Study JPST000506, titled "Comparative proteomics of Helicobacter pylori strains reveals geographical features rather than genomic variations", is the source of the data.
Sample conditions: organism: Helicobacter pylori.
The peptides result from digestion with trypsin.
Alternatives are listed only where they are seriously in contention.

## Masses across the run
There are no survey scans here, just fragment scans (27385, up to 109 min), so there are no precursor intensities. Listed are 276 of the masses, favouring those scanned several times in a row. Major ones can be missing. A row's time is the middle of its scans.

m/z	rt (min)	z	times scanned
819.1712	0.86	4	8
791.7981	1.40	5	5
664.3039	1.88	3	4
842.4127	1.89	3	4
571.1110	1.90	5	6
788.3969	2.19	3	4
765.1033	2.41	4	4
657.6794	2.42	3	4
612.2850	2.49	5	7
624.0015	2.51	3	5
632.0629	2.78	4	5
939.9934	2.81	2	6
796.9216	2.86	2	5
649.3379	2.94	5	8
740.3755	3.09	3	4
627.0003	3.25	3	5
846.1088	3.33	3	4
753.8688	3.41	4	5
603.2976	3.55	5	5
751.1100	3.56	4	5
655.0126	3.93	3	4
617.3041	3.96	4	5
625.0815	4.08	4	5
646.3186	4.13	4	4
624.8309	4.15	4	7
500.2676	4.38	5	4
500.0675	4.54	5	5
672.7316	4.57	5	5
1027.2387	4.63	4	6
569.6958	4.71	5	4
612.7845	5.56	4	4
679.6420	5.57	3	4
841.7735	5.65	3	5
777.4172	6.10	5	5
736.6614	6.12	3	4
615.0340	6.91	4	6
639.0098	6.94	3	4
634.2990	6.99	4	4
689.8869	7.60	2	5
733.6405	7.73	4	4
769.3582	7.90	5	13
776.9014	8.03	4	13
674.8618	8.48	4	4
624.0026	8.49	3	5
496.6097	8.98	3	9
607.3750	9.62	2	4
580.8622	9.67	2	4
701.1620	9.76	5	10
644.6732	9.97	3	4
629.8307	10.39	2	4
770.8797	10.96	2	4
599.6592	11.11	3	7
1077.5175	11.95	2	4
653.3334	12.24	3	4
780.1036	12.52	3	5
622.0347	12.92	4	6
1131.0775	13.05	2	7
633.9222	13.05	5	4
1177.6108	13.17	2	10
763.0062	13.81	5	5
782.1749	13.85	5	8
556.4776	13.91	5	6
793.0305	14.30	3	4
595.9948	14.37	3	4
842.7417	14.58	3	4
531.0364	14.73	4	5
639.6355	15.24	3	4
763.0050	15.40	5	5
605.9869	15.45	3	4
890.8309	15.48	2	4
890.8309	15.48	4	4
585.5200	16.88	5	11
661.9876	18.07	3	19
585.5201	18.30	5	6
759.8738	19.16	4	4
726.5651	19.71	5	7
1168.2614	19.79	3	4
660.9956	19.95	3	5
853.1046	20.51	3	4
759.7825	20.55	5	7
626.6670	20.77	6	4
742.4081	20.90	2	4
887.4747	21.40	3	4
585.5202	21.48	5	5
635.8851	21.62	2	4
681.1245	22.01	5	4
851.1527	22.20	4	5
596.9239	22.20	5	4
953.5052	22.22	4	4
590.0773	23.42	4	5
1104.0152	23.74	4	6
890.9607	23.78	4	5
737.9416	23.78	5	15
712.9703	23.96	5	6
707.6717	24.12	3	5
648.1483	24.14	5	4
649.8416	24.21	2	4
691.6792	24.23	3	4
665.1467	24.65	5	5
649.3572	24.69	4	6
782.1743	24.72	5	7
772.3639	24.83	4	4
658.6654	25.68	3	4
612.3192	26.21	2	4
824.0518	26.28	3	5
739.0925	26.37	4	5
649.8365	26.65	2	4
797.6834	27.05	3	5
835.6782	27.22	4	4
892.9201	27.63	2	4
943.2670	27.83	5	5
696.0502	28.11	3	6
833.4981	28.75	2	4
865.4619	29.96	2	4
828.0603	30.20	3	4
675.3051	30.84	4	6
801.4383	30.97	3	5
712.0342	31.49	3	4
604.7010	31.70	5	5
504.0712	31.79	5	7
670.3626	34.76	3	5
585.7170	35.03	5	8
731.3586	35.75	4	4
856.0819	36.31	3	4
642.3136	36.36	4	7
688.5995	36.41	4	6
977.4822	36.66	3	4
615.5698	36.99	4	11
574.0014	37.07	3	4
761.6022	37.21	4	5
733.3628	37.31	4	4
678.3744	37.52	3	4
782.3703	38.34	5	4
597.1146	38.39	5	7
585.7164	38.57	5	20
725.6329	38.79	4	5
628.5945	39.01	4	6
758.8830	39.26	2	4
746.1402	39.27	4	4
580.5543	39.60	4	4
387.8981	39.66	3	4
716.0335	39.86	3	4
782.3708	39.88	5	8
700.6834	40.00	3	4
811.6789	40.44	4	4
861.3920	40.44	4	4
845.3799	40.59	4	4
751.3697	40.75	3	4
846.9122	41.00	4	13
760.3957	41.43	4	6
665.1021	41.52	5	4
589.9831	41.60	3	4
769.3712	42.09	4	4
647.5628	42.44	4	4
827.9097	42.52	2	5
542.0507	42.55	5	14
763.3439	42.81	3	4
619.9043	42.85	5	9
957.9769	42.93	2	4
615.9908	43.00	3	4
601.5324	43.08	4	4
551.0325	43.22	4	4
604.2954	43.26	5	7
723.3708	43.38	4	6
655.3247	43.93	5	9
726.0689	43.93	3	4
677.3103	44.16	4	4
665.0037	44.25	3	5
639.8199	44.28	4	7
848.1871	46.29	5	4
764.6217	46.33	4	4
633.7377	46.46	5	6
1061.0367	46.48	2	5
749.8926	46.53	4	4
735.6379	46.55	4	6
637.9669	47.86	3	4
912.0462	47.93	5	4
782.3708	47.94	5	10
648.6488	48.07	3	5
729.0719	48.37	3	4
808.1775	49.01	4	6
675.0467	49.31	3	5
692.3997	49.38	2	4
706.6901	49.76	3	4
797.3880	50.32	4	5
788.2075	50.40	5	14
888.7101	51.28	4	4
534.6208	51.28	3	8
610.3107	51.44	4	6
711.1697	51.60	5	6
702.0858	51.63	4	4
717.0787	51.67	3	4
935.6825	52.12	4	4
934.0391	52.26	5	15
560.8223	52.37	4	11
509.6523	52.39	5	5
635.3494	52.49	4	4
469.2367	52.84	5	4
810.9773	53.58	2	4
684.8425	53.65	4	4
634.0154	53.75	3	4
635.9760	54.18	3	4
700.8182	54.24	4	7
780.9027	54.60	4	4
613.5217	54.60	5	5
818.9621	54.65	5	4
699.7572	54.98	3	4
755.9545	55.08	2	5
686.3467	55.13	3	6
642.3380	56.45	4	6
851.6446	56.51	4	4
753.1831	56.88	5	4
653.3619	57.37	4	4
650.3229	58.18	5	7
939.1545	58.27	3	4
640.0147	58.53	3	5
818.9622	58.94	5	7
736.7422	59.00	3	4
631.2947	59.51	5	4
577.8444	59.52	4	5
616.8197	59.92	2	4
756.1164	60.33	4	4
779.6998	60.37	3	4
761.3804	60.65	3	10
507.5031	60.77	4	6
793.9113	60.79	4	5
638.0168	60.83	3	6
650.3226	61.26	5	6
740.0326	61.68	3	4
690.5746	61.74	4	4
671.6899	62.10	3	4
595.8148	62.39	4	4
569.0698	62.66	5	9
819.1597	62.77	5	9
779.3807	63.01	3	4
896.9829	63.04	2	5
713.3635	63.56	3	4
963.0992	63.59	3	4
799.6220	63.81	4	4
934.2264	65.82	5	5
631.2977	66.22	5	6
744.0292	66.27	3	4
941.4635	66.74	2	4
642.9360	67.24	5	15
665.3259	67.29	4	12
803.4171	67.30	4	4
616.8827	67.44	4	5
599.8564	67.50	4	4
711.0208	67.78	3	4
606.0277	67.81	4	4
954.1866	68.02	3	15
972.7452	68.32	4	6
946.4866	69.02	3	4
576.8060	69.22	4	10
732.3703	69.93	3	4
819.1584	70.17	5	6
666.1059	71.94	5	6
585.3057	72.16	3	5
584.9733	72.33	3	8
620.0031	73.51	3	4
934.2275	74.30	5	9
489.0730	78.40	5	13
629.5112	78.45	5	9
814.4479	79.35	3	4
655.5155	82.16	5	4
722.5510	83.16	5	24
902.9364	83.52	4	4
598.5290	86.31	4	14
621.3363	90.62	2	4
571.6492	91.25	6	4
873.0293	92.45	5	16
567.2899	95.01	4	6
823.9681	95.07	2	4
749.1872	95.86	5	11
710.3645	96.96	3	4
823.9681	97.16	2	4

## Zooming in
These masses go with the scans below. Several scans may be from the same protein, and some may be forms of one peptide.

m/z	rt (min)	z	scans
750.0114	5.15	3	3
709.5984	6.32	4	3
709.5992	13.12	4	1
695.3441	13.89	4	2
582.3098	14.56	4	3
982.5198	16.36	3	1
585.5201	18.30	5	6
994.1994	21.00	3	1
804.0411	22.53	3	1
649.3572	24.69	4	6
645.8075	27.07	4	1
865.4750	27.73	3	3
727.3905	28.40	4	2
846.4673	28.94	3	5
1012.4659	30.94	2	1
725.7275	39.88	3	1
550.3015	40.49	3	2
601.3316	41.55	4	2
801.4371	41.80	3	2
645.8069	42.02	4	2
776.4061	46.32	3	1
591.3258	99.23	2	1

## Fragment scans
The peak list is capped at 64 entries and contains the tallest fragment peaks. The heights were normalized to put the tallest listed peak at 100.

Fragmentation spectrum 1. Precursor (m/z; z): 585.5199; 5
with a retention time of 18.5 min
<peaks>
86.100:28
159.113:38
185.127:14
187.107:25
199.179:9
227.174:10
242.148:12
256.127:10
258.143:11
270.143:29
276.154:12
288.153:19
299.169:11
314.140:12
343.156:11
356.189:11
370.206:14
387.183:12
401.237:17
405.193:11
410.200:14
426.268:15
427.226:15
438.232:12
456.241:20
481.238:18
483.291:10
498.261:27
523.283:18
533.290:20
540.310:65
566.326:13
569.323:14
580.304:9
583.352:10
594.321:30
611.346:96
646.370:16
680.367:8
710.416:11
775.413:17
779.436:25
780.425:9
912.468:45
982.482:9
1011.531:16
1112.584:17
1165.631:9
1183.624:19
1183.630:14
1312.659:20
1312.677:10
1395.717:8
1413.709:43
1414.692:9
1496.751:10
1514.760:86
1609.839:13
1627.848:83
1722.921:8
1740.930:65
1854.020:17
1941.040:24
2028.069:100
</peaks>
Ranked matches: {"IALQNAVSVSSLLLTTEATVHEIKEEK": 0.99}
From: Chaperonin GroEL (groEL, P42383)
Identified fragments: 276.154 is y2 +EK | 405.193 is y3 +E | 533.290 is y4 +K | 646.370 is y5 +I | 775.413 is y6 +E | 912.468 is y7 +H | 1011.531 is y8 +V | 1112.584 is y9 +T | 1183.630 is y10 +A | 1312.677 is y11 +E | 438.232 is y11+++ | 1413.709 is y12 +T | 1514.760 is y13 +T | 1627.848 is y14 +L | 1740.930 is y15 +L | 1854.020 is y16 +L | 1941.040 is y17 +S | 2028.069 is y18 +S | 185.127 is b2 +IA | 426.268 is b4 +LQ | 540.310 is b5 +N | 611.346 is b6 +A | 710.416 is b7 +V | 258.143 is y2-H2O | 387.183 is y3-H2O | 1165.631 is y10-H2O | 1395.717 is y12-H2O | 1496.751 is y13-H2O | 1609.839 is y14-H2O | 1722.921 is y15-H2O | 523.283 is b5-NH3 | 594.321 is b6-NH3 | 779.436 is b8-H2O | 780.425 is b8-NH3 | 583.352 is a6 | 159.113 is internal VS-CO | 187.107 is internal VS | 199.179 is internal LL-CO | 227.174 is internal LL | 242.148 is internal LQ | 270.143 is internal SSL-H2O | 288.153 is internal SSL | 356.189 is internal LQN | 401.237 is internal SSLL | 427.226 is internal ALQN

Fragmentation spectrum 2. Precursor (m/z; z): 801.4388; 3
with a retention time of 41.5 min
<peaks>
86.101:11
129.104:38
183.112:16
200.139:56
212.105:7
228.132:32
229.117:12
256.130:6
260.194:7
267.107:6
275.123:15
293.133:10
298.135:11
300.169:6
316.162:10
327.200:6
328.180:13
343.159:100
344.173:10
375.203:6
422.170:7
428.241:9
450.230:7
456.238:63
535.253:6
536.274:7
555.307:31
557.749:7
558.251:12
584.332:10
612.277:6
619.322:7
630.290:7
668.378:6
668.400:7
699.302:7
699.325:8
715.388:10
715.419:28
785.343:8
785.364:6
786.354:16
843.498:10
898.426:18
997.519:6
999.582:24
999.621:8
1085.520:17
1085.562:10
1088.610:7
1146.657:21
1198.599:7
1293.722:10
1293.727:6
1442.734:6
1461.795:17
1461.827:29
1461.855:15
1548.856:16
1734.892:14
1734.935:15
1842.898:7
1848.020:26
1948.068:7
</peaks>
Ranked matches: {"[Carbamidomethyl]-VADLVLWSPAFFGVKPNMIIK": 0.70}
From: Urease subunit beta (ureB, P69996), if the peptide is right
Identified fragments: 260.194 is y2 +IK | 715.419 is y6 | 843.498 is y7 +K | 999.621 is y9 +GV | 1146.657 is y10 +F | 1293.727 is y11 +F | 1461.827 is y13 +PA | 1548.856 is y14 +S | 1734.935 is y15 +W | 1848.020 is y16 +L | 228.132 is b2 +[Carbamidomethyl]-VA | 343.159 is b3 +D | 456.238 is b4 +L | 555.307 is b5 +V | 668.400 is b6 +L | 1442.734 is b13-H2O | 129.104 is a1 | 200.139 is a2 | 229.117 is internal DL | 300.169 is internal LW | 316.162 is internal PAF | 619.322 is internal PAFFGV

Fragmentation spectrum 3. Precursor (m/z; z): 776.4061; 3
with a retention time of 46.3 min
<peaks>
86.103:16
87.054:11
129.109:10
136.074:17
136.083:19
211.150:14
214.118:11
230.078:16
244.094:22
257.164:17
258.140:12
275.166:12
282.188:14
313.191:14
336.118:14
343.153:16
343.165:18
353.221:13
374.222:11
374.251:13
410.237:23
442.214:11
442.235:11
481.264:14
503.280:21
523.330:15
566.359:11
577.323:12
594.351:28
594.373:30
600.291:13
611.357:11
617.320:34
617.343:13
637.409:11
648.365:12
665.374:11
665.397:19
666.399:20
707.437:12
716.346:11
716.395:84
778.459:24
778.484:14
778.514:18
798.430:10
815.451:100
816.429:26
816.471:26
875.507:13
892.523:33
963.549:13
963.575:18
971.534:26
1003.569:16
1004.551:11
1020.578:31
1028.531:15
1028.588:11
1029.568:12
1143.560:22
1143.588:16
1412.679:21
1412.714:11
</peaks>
Ranked matches: {"APLAQIAINAGYDGGVVVNEVQK with an M+1 precursor": 0.90}
From: a variant or close relative of Chaperonin GroEL (groEL, P42383)
Identified fragments: 275.166 is y2 +QK | 503.280 is y4 +EV | 617.320 is y5 +N | 716.395 is y6 +V | 815.451 is y7 +V | 971.534 is y9 +GV | 1028.588 is y10 +G | 1143.588 is y11 +D | 353.221 is b4 | 594.351 is b6 +QI | 665.397 is b7 +A | 778.484 is b8 +I | 892.523 is b9 +N | 963.575 is b10 +A | 1020.578 is b11 +G | 1412.714 is b15 | 258.140 is y2-NH3 | 600.291 is y5-NH3 | 798.430 is y7-NH3 | 577.323 is b6-NH3 | 648.365 is b7-NH3 | 875.507 is b9-NH3 | 1003.569 is b11-NH3 | 214.118 is internal VN | 230.078 is internal DGG | 244.094 is internal NE | 336.118 is internal GYD | 410.237 is internal PLAQ | 87.054 is imm(N) | 136.074 is imm(Y) | 666.399 is b7 isotope

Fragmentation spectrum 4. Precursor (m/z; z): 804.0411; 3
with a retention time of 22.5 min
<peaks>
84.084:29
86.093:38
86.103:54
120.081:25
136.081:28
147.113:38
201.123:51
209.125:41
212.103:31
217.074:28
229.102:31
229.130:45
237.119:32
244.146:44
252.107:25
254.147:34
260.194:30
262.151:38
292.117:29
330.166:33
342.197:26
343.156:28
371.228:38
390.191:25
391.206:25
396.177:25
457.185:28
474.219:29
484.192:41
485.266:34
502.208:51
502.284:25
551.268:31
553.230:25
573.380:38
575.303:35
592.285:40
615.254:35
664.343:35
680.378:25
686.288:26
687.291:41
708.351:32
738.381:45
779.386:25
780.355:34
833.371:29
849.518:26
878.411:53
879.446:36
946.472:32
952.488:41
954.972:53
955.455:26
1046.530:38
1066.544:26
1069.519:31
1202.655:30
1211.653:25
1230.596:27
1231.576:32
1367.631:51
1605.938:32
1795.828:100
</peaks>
Ranked matches: {"GDTDLIAEVEHDYTIYGEELK": 0.99}
From: Urease subunit beta (ureB, P69996)
Identified fragments: 147.113 is y1 +K | 260.194 is y2 +L | 575.303 is y5 +GEE | 738.381 is y6 +Y | 952.488 is y8 +TI | 1230.596 is y10 +DY | 1367.631 is y11 +H | 1795.828 is y15 | 954.972 is y16++ +I | 502.208 is b5 | 780.355 is b14++ | 371.228 is y3-H2O | 474.219 is a5 | 330.166 is internal TDL

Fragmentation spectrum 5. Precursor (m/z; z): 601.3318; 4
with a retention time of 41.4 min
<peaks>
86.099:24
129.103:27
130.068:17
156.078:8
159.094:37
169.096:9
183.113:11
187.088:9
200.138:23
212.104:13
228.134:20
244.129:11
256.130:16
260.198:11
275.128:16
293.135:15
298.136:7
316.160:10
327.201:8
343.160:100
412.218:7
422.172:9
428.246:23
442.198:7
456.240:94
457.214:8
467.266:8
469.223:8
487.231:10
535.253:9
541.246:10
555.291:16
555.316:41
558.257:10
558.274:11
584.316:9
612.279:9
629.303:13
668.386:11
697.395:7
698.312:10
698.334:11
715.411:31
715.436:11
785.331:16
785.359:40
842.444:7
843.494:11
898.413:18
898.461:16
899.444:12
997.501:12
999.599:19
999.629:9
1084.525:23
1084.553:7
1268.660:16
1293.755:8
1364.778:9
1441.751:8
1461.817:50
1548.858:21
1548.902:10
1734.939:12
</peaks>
Ranked matches: {"[Carbamidomethyl]-VADLVLWSPAFFGVKPNMIIK": 0.75}
From: Urease subunit beta (ureB, P69996), if the peptide is right
Identified fragments: 260.198 is y2 +IK | 715.411 is y6 | 999.599 is y9 +GVK | 1293.755 is y11 +FF | 1364.778 is y12 +A | 1461.817 is y13 +P | 1548.858 is y14 +S | 1734.939 is y15 +W | 228.134 is b2 +[Carbamidomethyl]-VA | 343.160 is b3 +D | 456.240 is b4 +L | 555.316 is b5 +V | 668.386 is b6 +L | 129.103 is a1 | 200.138 is a2 | 169.096 is internal PA | 212.104 is internal PN | 256.130 is internal SPA | 86.099 is imm(L/I) | 159.094 is imm(W)

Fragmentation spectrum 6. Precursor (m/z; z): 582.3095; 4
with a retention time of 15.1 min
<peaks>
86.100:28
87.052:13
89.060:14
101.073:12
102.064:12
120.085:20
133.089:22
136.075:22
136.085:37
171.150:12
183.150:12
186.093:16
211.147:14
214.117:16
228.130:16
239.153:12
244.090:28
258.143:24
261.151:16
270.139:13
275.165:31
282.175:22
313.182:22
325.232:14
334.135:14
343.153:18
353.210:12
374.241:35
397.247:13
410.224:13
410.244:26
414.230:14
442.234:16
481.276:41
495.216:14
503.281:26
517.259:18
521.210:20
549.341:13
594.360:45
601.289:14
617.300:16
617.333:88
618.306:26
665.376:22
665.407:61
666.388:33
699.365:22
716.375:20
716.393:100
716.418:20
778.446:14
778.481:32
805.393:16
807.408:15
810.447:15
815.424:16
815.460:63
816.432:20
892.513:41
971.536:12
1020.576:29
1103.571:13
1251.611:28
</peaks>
Ranked matches: {"APLAQIAINAGYDGGVVVNEVQK": 0.99}
From: a variant or close relative of Chaperonin GroEL (groEL, P42383)
Identified fragments: 374.241 is y3 +VQK | 503.281 is y4 +E | 617.333 is y5 +N | 716.393 is y6 +V | 815.460 is y7 +V | 971.536 is y9 +GV | 481.276 is b5 | 594.360 is b6 +I | 665.407 is b7 +A | 778.481 is b8 +I | 892.513 is b9 +N | 1020.576 is b11 +AG | 258.143 is y2-NH3 | 699.365 is y6-NH3 | 214.117 is internal VN | 244.090 is internal NE | 136.075 is imm(Y)

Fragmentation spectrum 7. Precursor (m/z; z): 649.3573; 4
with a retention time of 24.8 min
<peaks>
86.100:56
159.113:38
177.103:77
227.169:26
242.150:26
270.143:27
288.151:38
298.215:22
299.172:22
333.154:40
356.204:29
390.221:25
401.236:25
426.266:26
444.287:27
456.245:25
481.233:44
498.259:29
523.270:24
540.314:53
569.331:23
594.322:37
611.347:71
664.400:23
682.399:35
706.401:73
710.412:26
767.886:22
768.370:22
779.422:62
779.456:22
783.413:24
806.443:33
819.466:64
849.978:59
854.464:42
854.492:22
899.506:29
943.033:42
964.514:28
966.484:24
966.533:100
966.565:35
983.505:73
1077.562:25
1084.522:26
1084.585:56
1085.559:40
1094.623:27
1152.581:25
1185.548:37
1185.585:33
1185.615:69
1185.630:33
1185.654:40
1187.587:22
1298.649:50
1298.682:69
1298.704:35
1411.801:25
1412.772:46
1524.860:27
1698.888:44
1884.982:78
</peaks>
Against scan 1, the neutral mass is about 329.16 Da lighter. Shared peaks include scan 1's b4, b5, b6 and b7. Shifted by that mass: scan 1's y10 to 854.464 (y7 here), y11 to 983.505 (y8 here), y13 to 1185.615 (y10 here), y14 to 1298.704 (y11 here), y16 to 1524.860 (y13 here).
Ranked matches: {"IALQNAVSVSSLLLTTEATVH[Carbamidomethyl]EIK": 0.50, "IALQNAVSVSSLLLTTEATVHE[Carbamidomethyl]IK": 0.10, "IALQNAVSVSSLLLTTEATVHEIK[Carbamidomethyl]": 0.05}
Positional isomers that this scan does not fully resolve.
From: Chaperonin GroEL (groEL, P42383), if the peptide is right
Identified fragments (top candidate): 682.399 is y5 | 854.464 is y7 +AT | 983.505 is y8 +E | 1185.615 is y10 +TT | 1298.704 is y11 +L | 1411.801 is y12 +L | 706.401 is y12++ | 1524.860 is y13 +L | 806.443 is y14++ +S | 849.978 is y15++ +S | 899.506 is y16++ +V | 943.033 is y17++ +S | 298.215 is b3 +IAL | 426.266 is b4 +Q | 540.314 is b5 +N | 611.347 is b6 +A | 710.412 is b7 +V | 966.484 is y8-NH3 | 594.322 is b6-NH3 | 779.456 is b8-H2O | 966.533 is b10-NH3 | 1094.623 is b21-H2O++

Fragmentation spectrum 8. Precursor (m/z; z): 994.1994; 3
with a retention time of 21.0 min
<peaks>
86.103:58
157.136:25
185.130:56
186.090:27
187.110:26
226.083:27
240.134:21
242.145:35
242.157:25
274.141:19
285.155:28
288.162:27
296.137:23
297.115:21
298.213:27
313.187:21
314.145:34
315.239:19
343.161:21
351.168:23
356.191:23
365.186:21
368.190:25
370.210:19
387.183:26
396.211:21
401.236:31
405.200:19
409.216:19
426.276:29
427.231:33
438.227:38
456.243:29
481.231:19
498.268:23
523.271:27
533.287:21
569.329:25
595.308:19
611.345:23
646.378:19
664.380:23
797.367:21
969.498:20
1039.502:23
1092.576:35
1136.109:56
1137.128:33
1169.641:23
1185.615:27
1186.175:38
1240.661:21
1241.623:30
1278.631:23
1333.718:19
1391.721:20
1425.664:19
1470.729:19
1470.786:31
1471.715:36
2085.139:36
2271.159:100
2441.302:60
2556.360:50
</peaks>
Compared with scan 1, the neutral mass is about 57.01 Da heavier. The peaks in common include scan 1's b2, b4, b6, y3, y4 and y5. Moved by the same mass: scan 1's y7 to 969.498, y10 to 1240.661, y12 to 1470.729.
Ranked matches: {"IALQNAVSVSSLLLTTEATVH[Carbamidomethyl]EIKEEK": 0.60, "IALQNAVSVSSLLLTTEATVHE[Carbamidomethyl]IKEEK": 0.15}
Positional isomers that this scan does not fully resolve.
From: Chaperonin GroEL (groEL, P42383), if the peptide is right
Identified fragments (top candidate): 405.200 is y3 +EEK | 533.287 is y4 +K | 646.378 is y5 +I | 969.498 is y7 +H[Carbamidomethyl]E | 1240.661 is y10 +ATV | 1470.729 is y12 +TE | 2085.139 is y18 | 1092.576 is y19++ +V | 1136.109 is y20++ +S | 2441.302 is y22 +AV | 185.130 is b2 +IA | 298.213 is b3 +L | 426.276 is b4 +Q | 611.345 is b6 +NA | 387.183 is y3-H2O | 1333.718 is y24-NH3++ | 157.136 is a2 | 274.141 is internal SVS | 285.155 is internal NAV | 313.187 is internal ALQ | 314.145 is internal QNA | 356.191 is internal LQN | 427.231 is internal ALQN

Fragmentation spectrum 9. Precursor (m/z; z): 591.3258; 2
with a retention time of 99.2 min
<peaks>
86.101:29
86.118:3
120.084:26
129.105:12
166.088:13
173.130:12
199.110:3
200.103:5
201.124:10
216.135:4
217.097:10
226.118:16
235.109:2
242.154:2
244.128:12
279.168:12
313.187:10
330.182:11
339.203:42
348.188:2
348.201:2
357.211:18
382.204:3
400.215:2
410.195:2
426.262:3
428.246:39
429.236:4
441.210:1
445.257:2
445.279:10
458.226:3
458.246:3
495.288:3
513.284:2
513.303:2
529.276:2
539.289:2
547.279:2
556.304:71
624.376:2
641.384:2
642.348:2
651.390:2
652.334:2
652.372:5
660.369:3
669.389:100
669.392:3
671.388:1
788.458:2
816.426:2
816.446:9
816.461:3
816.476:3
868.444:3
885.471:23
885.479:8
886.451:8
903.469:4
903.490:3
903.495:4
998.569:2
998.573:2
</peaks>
Ranked matches: {"[Carbamidomethyl]-VSLAQLFSIF": 0.75}
From: Urease subunit beta (ureB, P69996), if the peptide is right
Identified fragments: 166.088 is y1 +F | 279.168 is y2 +I | 244.128 is b2 +[Carbamidomethyl]-VS | 357.211 is b3 +L | 428.246 is b4 +A | 556.304 is b5 +Q | 669.392 is b6 +L | 816.461 is b7 +F | 903.495 is b8 +S | 348.188 is y3-H2O | 226.118 is b2-H2O | 339.203 is b3-H2O | 539.289 is b5-NH3 | 651.390 is b6-H2O | 652.372 is b6-NH3 | 885.479 is b8-H2O | 886.451 is b8-NH3 | 998.569 is b9-H2O | 216.135 is a2 | 788.458 is a7 | 173.130 is internal SL-CO | 200.103 is internal AQ | 201.124 is internal SL | 217.097 is internal FS-H2O | 235.109 is internal FS | 313.187 is internal LAQ | 400.215 is internal SLAQ

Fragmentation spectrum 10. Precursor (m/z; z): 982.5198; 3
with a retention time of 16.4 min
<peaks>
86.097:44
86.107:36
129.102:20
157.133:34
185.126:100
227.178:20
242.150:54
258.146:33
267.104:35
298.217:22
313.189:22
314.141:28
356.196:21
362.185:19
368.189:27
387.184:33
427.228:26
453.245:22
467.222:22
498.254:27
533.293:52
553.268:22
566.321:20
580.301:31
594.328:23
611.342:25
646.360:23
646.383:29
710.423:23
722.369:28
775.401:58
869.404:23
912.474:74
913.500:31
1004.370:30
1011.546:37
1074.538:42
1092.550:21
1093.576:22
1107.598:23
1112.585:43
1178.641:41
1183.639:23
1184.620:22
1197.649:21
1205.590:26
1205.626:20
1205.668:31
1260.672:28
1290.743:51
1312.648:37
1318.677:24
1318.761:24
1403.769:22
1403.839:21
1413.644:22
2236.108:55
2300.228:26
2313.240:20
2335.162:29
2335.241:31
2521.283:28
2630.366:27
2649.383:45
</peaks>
Ranked matches: unassigned

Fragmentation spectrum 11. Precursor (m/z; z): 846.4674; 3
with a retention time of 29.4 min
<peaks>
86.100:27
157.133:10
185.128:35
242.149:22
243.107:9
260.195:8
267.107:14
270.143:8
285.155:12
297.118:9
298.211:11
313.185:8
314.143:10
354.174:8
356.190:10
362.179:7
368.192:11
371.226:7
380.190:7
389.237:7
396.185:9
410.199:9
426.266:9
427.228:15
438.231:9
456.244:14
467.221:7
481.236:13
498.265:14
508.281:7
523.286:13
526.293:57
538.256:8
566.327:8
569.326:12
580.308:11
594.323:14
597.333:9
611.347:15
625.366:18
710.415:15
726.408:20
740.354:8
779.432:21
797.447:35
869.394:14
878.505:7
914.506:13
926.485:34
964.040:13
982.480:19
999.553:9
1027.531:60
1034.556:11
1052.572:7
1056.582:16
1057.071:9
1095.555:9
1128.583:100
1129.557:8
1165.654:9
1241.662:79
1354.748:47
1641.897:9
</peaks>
Compared with scan 1, the neutral mass is about 386.18 Da lighter. Recurring here: scan 1's b2, b4, b6 and b7. Shifted by that mass: that scan's y5 to 260.195 (y2 here), y6 to 389.237 (y3 here), y7 to 526.293 (y4 here), y9 to 726.408 (y6 here), y11 to 926.485 (y8 here).
Ranked matches: {"IALQNAVSVSSLLLTTEATVHEIK": 0.99}
From: Chaperonin GroEL (groEL, P42383)
Identified fragments: 260.195 is y2 +IK | 389.237 is y3 +E | 526.293 is y4 +H | 625.366 is y5 +V | 313.185 is y5++ | 726.408 is y6 +T | 926.485 is y8 +EA | 1027.531 is y9 +T | 1128.583 is y10 +T | 1241.662 is y11 +L | 1354.748 is y12 +L | 1641.897 is y15 +SSL | 914.506 is y17++ +SV | 964.040 is y18++ +V | 999.553 is y19++ +A | 1056.582 is y20++ +N | 185.128 is b2 +IA | 298.211 is b3 +L | 426.266 is b4 +Q | 611.347 is b6 +NA | 710.415 is b7 +V | 797.447 is b8 +S | 371.226 is y3-H2O | 508.281 is y4-H2O | 523.286 is b5-NH3 | 594.323 is b6-NH3 | 779.432 is b8-H2O | 878.505 is b9-H2O | 1052.572 is b11-H2O | 1165.654 is b12-H2O | 157.133 is a2 | 242.149 is internal LQ | 243.107 is internal QN | 267.107 is internal HE | 285.155 is internal NAV | 314.143 is internal QNA | 356.190 is internal LQN | 362.179 is internal HEI-H2O | 380.190 is internal HEI | 427.228 is internal ALQN | 467.221 is internal TVHE

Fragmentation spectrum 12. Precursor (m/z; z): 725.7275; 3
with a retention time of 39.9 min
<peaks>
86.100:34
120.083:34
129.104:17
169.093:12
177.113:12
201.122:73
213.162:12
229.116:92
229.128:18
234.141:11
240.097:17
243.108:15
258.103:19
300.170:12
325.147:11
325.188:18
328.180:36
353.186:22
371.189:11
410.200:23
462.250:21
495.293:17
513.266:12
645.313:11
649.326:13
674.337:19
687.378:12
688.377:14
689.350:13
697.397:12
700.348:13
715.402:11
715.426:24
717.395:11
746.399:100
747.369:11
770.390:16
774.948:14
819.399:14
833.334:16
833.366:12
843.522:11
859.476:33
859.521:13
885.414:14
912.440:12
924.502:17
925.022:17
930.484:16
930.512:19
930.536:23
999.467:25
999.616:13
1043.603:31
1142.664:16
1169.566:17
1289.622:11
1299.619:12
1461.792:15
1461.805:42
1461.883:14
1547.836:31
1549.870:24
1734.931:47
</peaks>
Ranked matches: {"DLVLWSPAFFGVKPNMIIK": 0.60}
From: Urease subunit beta (ureB, P69996), if the peptide is right
Identified fragments: 715.426 is y6 | 843.522 is y7 +K | 999.616 is y9 +GV | 1461.805 is y13 | 774.948 is y14++ +S | 1734.931 is y15 +W | 924.502 is y16++ +L | 229.116 is b2 +DL | 129.104 is y1-H2O | 859.476 is y15-NH3++ | 201.122 is a2 | 120.083 is imm(F)

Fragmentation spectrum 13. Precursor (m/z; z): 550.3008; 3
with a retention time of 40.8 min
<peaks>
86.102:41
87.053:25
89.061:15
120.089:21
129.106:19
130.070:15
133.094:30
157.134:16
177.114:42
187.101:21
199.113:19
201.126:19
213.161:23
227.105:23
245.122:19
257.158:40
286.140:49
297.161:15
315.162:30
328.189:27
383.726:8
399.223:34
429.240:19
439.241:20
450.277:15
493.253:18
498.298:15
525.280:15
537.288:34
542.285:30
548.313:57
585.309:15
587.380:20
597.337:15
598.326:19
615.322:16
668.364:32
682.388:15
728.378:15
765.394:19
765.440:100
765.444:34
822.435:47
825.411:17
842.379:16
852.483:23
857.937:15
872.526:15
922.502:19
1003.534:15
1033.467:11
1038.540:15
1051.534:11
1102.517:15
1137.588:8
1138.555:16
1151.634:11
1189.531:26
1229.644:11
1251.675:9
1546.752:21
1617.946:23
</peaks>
Ranked matches: {"VADLVLWSPAFFGVK": 0.99}
From: Urease subunit beta (ureB, P69996)
Identified fragments: 450.277 is y4 | 597.337 is y5 +F | 668.364 is y6 +A | 765.440 is y7 +P | 1038.540 is y9 +WS | 1151.634 is y10 +L | 682.388 is y12++ +LV | 286.140 is b3 +VAD | 399.223 is b4 +L | 498.298 is b5 +V | 328.189 is internal DLV

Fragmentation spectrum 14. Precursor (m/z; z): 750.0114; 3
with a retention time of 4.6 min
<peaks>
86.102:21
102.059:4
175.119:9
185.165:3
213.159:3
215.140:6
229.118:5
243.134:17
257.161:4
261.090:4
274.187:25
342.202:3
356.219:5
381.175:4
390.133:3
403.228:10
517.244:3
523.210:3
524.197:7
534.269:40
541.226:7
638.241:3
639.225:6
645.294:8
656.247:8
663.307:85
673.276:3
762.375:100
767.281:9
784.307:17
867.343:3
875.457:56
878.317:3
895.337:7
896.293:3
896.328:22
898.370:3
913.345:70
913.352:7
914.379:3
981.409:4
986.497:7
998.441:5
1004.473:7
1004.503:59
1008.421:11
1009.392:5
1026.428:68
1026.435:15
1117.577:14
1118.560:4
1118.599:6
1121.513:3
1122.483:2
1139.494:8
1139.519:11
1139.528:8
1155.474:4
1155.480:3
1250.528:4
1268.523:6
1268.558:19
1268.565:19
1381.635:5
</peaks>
Ranked matches: unassigned

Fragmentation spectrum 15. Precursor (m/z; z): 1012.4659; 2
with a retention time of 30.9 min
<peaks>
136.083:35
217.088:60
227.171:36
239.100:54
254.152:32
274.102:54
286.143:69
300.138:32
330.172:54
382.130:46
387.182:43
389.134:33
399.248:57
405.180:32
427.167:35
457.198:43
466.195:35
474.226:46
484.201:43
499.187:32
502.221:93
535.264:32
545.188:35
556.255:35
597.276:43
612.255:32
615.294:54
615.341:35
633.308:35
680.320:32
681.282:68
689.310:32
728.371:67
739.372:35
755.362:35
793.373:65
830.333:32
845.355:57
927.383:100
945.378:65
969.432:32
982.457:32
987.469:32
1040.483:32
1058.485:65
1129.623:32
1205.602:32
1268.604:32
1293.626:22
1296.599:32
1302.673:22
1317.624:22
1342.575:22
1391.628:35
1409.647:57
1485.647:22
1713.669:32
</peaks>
Ranked matches: {"LGDTDLIAEVEHDYTIYG": 0.85}
From: Urease subunit beta (ureB, P69996)
Identified fragments: 239.100 is y2 +YG | 1296.599 is y11 | 1409.647 is y12 +I | 286.143 is b3 +LGD | 387.182 is b4 +T | 502.221 is b5 +D | 615.294 is b6 +L | 728.371 is b7 +I | 1293.626 is b12 | 1391.628 is y12-H2O | 484.201 is b5-H2O | 597.276 is b6-H2O | 274.102 is internal GDT | 382.130 is internal EHD

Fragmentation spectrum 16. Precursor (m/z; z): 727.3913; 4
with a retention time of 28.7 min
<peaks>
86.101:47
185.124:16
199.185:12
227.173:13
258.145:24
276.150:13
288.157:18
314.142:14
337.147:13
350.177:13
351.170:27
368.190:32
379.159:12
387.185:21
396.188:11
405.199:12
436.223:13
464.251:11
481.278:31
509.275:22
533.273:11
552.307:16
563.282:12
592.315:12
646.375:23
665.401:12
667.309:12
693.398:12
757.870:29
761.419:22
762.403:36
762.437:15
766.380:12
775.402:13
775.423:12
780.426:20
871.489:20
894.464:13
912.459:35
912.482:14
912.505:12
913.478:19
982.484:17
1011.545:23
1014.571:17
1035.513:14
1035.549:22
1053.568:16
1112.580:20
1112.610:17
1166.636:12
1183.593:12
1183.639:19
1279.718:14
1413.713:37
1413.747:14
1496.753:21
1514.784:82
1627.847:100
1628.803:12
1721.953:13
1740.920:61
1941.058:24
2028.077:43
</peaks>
Ranked matches: {"IALQN[Ammonia-loss]AVSVSSLLLTTEATVHEIKEEK": 0.50, "IALQ[Ammonia-loss]NAVSVSSLLLTTEATVHEIKEEK": 0.25}
Positional isomers that this scan does not fully resolve.
From: Chaperonin GroEL (groEL, P42383), if the peptide is right
Identified fragments (top candidate): 276.150 is y2 +EK | 405.199 is y3 +E | 646.375 is y5 +IK | 775.423 is y6 +E | 912.482 is y7 +H | 1011.545 is y8 +V | 1112.580 is y9 +T | 1183.639 is y10 +A | 592.315 is y10++ | 1413.713 is y12 +TE | 1514.784 is y13 +T | 1627.847 is y14 +L | 1740.920 is y15 +L | 1941.058 is y17 +SL | 2028.077 is y18 +S | 693.398 is b7 | 780.426 is b8 +S | 1053.568 is b11 +VSS | 1166.636 is b12 +L | 1279.718 is b13 +L | 258.145 is y2-H2O | 387.185 is y3-H2O | 894.464 is y7-H2O | 1496.753 is y13-H2O | 762.403 is b8-H2O | 1035.549 is b11-H2O | 665.401 is a7 | 227.173 is internal LL | 396.188 is internal QN[Ammonia-loss]AV

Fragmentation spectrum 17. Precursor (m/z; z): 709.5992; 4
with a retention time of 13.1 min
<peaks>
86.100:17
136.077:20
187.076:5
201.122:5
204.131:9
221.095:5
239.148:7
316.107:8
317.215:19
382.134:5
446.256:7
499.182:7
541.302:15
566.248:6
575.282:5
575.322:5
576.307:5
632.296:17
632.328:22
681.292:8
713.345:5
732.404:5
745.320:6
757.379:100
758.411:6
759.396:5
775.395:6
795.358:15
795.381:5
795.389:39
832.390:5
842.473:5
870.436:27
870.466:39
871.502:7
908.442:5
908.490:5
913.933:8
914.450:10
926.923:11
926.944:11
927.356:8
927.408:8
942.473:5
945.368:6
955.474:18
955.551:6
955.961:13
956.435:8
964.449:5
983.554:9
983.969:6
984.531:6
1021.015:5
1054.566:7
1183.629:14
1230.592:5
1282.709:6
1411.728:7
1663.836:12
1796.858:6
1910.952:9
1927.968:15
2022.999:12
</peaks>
Ranked matches: unidentified

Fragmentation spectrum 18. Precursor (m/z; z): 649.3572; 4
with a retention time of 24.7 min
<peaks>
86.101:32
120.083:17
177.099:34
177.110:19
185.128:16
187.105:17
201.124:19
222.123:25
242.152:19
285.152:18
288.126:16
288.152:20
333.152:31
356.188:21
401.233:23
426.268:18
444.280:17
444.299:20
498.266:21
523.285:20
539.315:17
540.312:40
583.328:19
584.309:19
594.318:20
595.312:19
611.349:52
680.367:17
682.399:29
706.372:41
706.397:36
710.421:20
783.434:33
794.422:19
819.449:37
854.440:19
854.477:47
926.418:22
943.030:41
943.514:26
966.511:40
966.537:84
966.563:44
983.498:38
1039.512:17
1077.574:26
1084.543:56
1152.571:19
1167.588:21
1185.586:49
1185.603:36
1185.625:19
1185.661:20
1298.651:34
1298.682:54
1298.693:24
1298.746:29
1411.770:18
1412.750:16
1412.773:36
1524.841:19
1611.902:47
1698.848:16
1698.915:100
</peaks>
Ranked matches: {"IALQNAVSVSSLLLTTEATVH[Carbamidomethyl]EIK": 0.40, "IALQNAVSVSSLLLTTEATVHEIK[Carbamidomethyl]": 0.25, "IALQNAVSVSSLLLTTEATVHE[Carbamidomethyl]IK": 0.10}
Positional isomers that this scan does not fully resolve.
From: Chaperonin GroEL (groEL, P42383), if the peptide is right
Identified fragments (top candidate): 583.328 is y4 | 682.399 is y5 +V | 783.434 is y6 +T | 854.477 is y7 +A | 983.498 is y8 +E | 1084.543 is y9 +T | 1185.603 is y10 +T | 1298.693 is y11 +L | 1411.770 is y12 +L | 706.397 is y12++ | 1524.841 is y13 +L | 1698.915 is y15 +SS | 943.030 is y17++ +SV | 185.128 is b2 +IA | 426.268 is b4 +LQ | 540.312 is b5 +N | 611.349 is b6 +A | 710.421 is b7 +V | 1611.902 is b16 | 1167.588 is y10-H2O | 584.309 is y10-H2O++ | 523.285 is b5-NH3 | 594.318 is b6-NH3 | 966.537 is b10-NH3 | 201.124 is internal SL | 285.152 is internal NAV | 288.152 is internal SSL | 356.188 is internal LQN

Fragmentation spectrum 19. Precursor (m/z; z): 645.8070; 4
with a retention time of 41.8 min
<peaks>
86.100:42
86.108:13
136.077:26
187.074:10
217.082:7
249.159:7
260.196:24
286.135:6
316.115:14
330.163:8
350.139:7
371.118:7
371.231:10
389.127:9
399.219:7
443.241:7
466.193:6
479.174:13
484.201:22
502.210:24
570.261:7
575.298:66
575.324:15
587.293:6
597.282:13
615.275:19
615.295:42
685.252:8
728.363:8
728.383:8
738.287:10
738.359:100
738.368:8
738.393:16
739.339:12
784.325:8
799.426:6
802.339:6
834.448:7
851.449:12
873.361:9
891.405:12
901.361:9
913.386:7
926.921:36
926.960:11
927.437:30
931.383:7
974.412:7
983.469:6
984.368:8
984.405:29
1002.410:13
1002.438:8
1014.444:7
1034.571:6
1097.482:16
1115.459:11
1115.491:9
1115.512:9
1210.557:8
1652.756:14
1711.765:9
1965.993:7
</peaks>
Ranked matches: {"LGDTDLIAEVEH[Carbamidomethyl]DYTIYGEELK": 0.25, "LGDTDLIAEVE[Carbamidomethyl]HDYTIYGEELK": 0.05}
Positional isomers that this scan does not fully resolve.
From: Urease subunit beta (ureB, P69996), if the peptide is right
Identified fragments (top candidate): 260.196 is y2 +LK | 575.298 is y5 +GEE | 738.368 is y6 +Y | 851.449 is y7 +I | 1652.756 is y13 | 891.405 is y14++ +E | 926.921 is y15++ +A | 983.469 is y16++ +I | 286.135 is b3 +LGD | 502.210 is b5 +TD | 615.295 is b6 +L | 728.383 is b7 +I | 799.426 is b8 +A | 371.231 is y3-H2O | 484.201 is b5-H2O | 597.282 is b6-H2O | 1711.765 is b15-H2O | 330.163 is internal TDL | 389.127 is internal GDTD | 479.174 is internal YGEE | 136.077 is imm(Y)

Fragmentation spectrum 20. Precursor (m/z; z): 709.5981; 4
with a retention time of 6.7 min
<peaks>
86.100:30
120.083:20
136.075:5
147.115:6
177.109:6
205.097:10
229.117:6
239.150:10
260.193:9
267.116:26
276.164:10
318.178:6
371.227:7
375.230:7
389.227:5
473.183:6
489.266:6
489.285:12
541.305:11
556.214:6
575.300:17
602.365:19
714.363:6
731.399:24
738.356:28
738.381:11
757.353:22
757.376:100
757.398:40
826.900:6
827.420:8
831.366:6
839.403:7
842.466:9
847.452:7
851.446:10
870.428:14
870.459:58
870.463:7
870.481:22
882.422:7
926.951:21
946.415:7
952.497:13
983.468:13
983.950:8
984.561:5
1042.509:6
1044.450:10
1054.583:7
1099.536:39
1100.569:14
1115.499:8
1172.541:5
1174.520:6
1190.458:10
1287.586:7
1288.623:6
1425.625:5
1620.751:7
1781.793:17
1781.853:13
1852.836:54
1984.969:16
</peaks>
Ranked matches: {"VRLGDTDLIAEVEH[Carbamidomethyl]DYTIYGEELK": 0.40, "VRLGDTDLIAEVEHD[Carbamidomethyl]YTIYGEELK": 0.20, "VRLGDTDLIAEVE[Carbamidomethyl]HDYTIYGEELK": 0.10}
Positional isomers that this scan does not fully resolve.
From: Urease subunit beta (ureB, P69996), if the peptide is right
Identified fragments (top candidate): 147.115 is y1 +K | 260.193 is y2 +L | 575.300 is y5 +GEE | 738.356 is y6 +Y | 851.446 is y7 +I | 952.497 is y8 +T | 826.900 is y13++ | 1781.793 is y14 +E | 1852.836 is y15 +A | 926.951 is y15++ | 983.468 is y16++ +I | 541.305 is b5 | 757.376 is b7 +TD | 870.463 is b8 +L | 1054.583 is b10 +IA | 1984.969 is b17 | 1288.623 is b22++ | 371.227 is y3-H2O | 882.422 is y14-H2O++ | 239.150 is b2-NH3 | 842.466 is a8 | 136.075 is imm(Y)

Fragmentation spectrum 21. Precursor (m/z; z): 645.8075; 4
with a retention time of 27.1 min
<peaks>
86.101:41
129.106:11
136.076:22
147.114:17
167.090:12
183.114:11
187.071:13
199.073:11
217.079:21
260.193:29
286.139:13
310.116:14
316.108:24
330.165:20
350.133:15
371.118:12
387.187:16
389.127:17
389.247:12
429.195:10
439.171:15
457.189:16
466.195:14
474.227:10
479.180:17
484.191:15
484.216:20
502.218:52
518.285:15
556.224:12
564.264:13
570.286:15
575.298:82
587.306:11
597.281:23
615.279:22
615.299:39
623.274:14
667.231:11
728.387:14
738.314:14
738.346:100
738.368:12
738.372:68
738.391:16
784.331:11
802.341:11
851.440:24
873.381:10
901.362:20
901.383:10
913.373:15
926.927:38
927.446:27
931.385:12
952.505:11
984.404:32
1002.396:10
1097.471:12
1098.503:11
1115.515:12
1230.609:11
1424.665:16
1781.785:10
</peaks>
Relative to scan 4, this peptide measures about 170.10 Da heavier. Shared peaks include that scan's y1, y2, y5, y6, y8 and y10.
Ranked matches: {"LGDTDLIAEVEH[Carbamidomethyl]DYTIYGEELK": 0.75, "LGDTDLIAE[Carbamidomethyl]VEHDYTIYGEELK": 0.05, "LGDTDLIAEVE[Carbamidomethyl]HDYTIYGEELK": 0.05}
Positional isomers that this scan does not fully resolve.
From: Urease subunit beta (ureB, P69996)
Identified fragments (top candidate): 147.114 is y1 +K | 260.193 is y2 +L | 518.285 is y4 +EE | 575.298 is y5 +G | 738.368 is y6 +Y | 851.440 is y7 +I | 952.505 is y8 +T | 1230.609 is y10 +DY | 1424.665 is y11 +H[Carbamidomethyl] | 926.927 is y15++ | 286.139 is b3 +LGD | 387.187 is b4 +T | 502.218 is b5 +D | 615.299 is b6 +L | 728.387 is b7 +I | 597.281 is b6-H2O | 587.306 is a6 | 330.165 is internal TDL | 350.133 is internal YGE | 429.195 is internal AEVE | 479.180 is internal YGEE | 136.076 is imm(Y)

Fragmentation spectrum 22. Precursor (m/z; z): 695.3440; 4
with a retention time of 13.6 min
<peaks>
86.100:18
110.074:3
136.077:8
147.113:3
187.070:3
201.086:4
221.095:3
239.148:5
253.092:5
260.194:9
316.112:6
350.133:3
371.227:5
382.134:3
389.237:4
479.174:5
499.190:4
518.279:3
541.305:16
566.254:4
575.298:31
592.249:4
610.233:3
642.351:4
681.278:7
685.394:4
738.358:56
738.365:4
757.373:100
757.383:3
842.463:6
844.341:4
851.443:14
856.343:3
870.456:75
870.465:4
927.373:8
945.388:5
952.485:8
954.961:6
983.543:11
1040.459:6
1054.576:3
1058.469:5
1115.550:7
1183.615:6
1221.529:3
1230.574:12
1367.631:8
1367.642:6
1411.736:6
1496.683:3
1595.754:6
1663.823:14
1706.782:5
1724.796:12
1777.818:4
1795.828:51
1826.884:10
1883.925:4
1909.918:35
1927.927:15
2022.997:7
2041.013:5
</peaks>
Against scan 4, this peptide measures about 368.25 Da heavier. Shared peaks include scan 4's y2, y5, y6, y8, y10, y11, y15 and y16++. Shifted by that mass: that scan's b5 to 870.465 (b8 here).
Ranked matches: {"VRLGDTDLIAEVEHDYTIYGEELK": 0.99}
From: Urease subunit beta (ureB, P69996)
Identified fragments: 147.113 is y1 +K | 260.194 is y2 +L | 389.237 is y3 +E | 518.279 is y4 +E | 575.298 is y5 +G | 738.365 is y6 +Y | 851.443 is y7 +I | 952.485 is y8 +T | 1115.550 is y9 +Y | 1230.574 is y10 +D | 1367.642 is y11 +H | 1496.683 is y12 +E | 1595.754 is y13 +V | 1724.796 is y14 +E | 1795.828 is y15 +A | 954.961 is y16++ +I | 541.305 is b5 | 642.351 is b6 +T | 757.383 is b7 +D | 870.465 is b8 +L | 983.543 is b9 +I | 1054.576 is b10 +A | 1183.615 is b11 +E | 1411.736 is b13 +VE | 1663.823 is b15 +HD | 1826.884 is b16 +Y | 1927.927 is b17 +T | 2041.013 is b18 +I | 371.227 is y3-H2O | 1706.782 is y14-H2O | 1777.818 is y15-H2O | 239.148 is b2-NH3 | 1909.918 is b17-H2O | 2022.997 is b18-H2O | 842.463 is a8 | 187.070 is internal GE | 201.086 is internal AE | 253.092 is internal HD | 316.112 is internal GEE | 350.133 is internal YGE | 382.134 is internal EHD | 479.174 is internal YGEE | 110.074 is imm(H) | 136.077 is imm(Y)

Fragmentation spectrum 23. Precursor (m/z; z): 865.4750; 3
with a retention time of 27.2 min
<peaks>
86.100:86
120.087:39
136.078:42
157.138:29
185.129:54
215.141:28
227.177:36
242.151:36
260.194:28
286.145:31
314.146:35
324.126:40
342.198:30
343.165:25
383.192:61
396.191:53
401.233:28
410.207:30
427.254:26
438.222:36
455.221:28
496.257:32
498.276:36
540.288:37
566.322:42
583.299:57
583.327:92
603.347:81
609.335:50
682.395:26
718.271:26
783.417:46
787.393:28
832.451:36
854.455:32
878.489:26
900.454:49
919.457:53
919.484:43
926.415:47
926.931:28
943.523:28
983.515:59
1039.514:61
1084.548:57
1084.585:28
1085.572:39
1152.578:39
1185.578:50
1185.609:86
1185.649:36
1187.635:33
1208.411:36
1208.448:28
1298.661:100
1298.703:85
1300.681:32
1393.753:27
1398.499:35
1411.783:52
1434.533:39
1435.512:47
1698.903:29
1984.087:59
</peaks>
Ranked matches: {"IALQNAVSVSSLLLTTEATVH[Carbamidomethyl]EIK": 0.30, "IALQNAVSVSSLLLTTEATVHE[Carbamidomethyl]IK": 0.05}
Positional isomers that this scan does not fully resolve.
From: Chaperonin GroEL (groEL, P42383), if the peptide is right
Identified fragments (top candidate): 260.194 is y2 +IK | 583.327 is y4 +H[Carbamidomethyl]E | 682.395 is y5 +V | 983.515 is y8 +EAT | 1084.548 is y9 +T | 1185.609 is y10 +T | 1298.703 is y11 +L | 1411.783 is y12 +L | 1698.903 is y15 +SSL | 1984.087 is y18 +VSV | 185.129 is b2 +IA | 1393.753 is y12-H2O | 314.146 is internal QNA

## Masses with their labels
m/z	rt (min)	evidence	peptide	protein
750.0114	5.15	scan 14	no label	-
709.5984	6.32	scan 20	VRLGDTDLIAEVEH[Carbamidomethyl]DYTIYGEELK (only a guess)	ureB, if the peptide is right
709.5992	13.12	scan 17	no label	-
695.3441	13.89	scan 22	VRLGDTDLIAEVEHDYTIYGEELK	ureB
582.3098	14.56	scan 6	APLAQIAINAGYDGGVVVNEVQK	a variant or close relative of groEL
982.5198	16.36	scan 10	no label	-
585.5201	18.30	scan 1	IALQNAVSVSSLLLTTEATVHEIKEEK	groEL
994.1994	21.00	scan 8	IALQNAVSVSSLLLTTEATVH[Carbamidomethyl]EIKEEK (uncertain)	groEL, if the peptide is right
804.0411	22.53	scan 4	GDTDLIAEVEHDYTIYGEELK	ureB
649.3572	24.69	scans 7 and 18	IALQNAVSVSSLLLTTEATVH[Carbamidomethyl]EIK (uncertain)	groEL, if the peptide is right
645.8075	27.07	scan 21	LGDTDLIAEVEH[Carbamidomethyl]DYTIYGEELK (site uncertain)	ureB
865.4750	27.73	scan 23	IALQNAVSVSSLLLTTEATVH[Carbamidomethyl]EIK (only a guess)	groEL, if the peptide is right
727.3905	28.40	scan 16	IALQN[Ammonia-loss]AVSVSSLLLTTEATVHEIKEEK (only a guess)	groEL, if the peptide is right
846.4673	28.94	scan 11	IALQNAVSVSSLLLTTEATVHEIK	groEL
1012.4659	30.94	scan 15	LGDTDLIAEVEHDYTIYG	ureB
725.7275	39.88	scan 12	DLVLWSPAFFGVKPNMIIK (uncertain)	ureB, if the peptide is right
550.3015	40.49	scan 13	VADLVLWSPAFFGVK	ureB
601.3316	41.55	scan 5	[Carbamidomethyl]-VADLVLWSPAFFGVKPNMIIK (uncertain)	ureB, if the peptide is right
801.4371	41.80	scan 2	[Carbamidomethyl]-VADLVLWSPAFFGVKPNMIIK (uncertain)	ureB, if the peptide is right
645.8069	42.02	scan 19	LGDTDLIAEVEH[Carbamidomethyl]DYTIYGEELK (only a guess)	ureB, if the peptide is right
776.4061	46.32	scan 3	APLAQIAINAGYDGGVVVNEVQK with an M+1 precursor	a variant or close relative of groEL
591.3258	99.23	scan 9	[Carbamidomethyl]-VSLAQLFSIF (uncertain)	ureB, if the peptide is right

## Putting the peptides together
- Scans 1, 3, 6 and 11: 3 peptides of Chaperonin GroEL (groEL, P42383) or of its close relatives. Scans 7, 8, 16, 18 and 23 may belong here too.
- Scans 4, 13, 15, 21 and 22: 5 peptides of Urease subunit beta (ureB, P69996). These scans cover residues 21-44 and 431-445 of its 569 residues. Scans 2, 5, 9, 12, 19 and 20 may belong here too.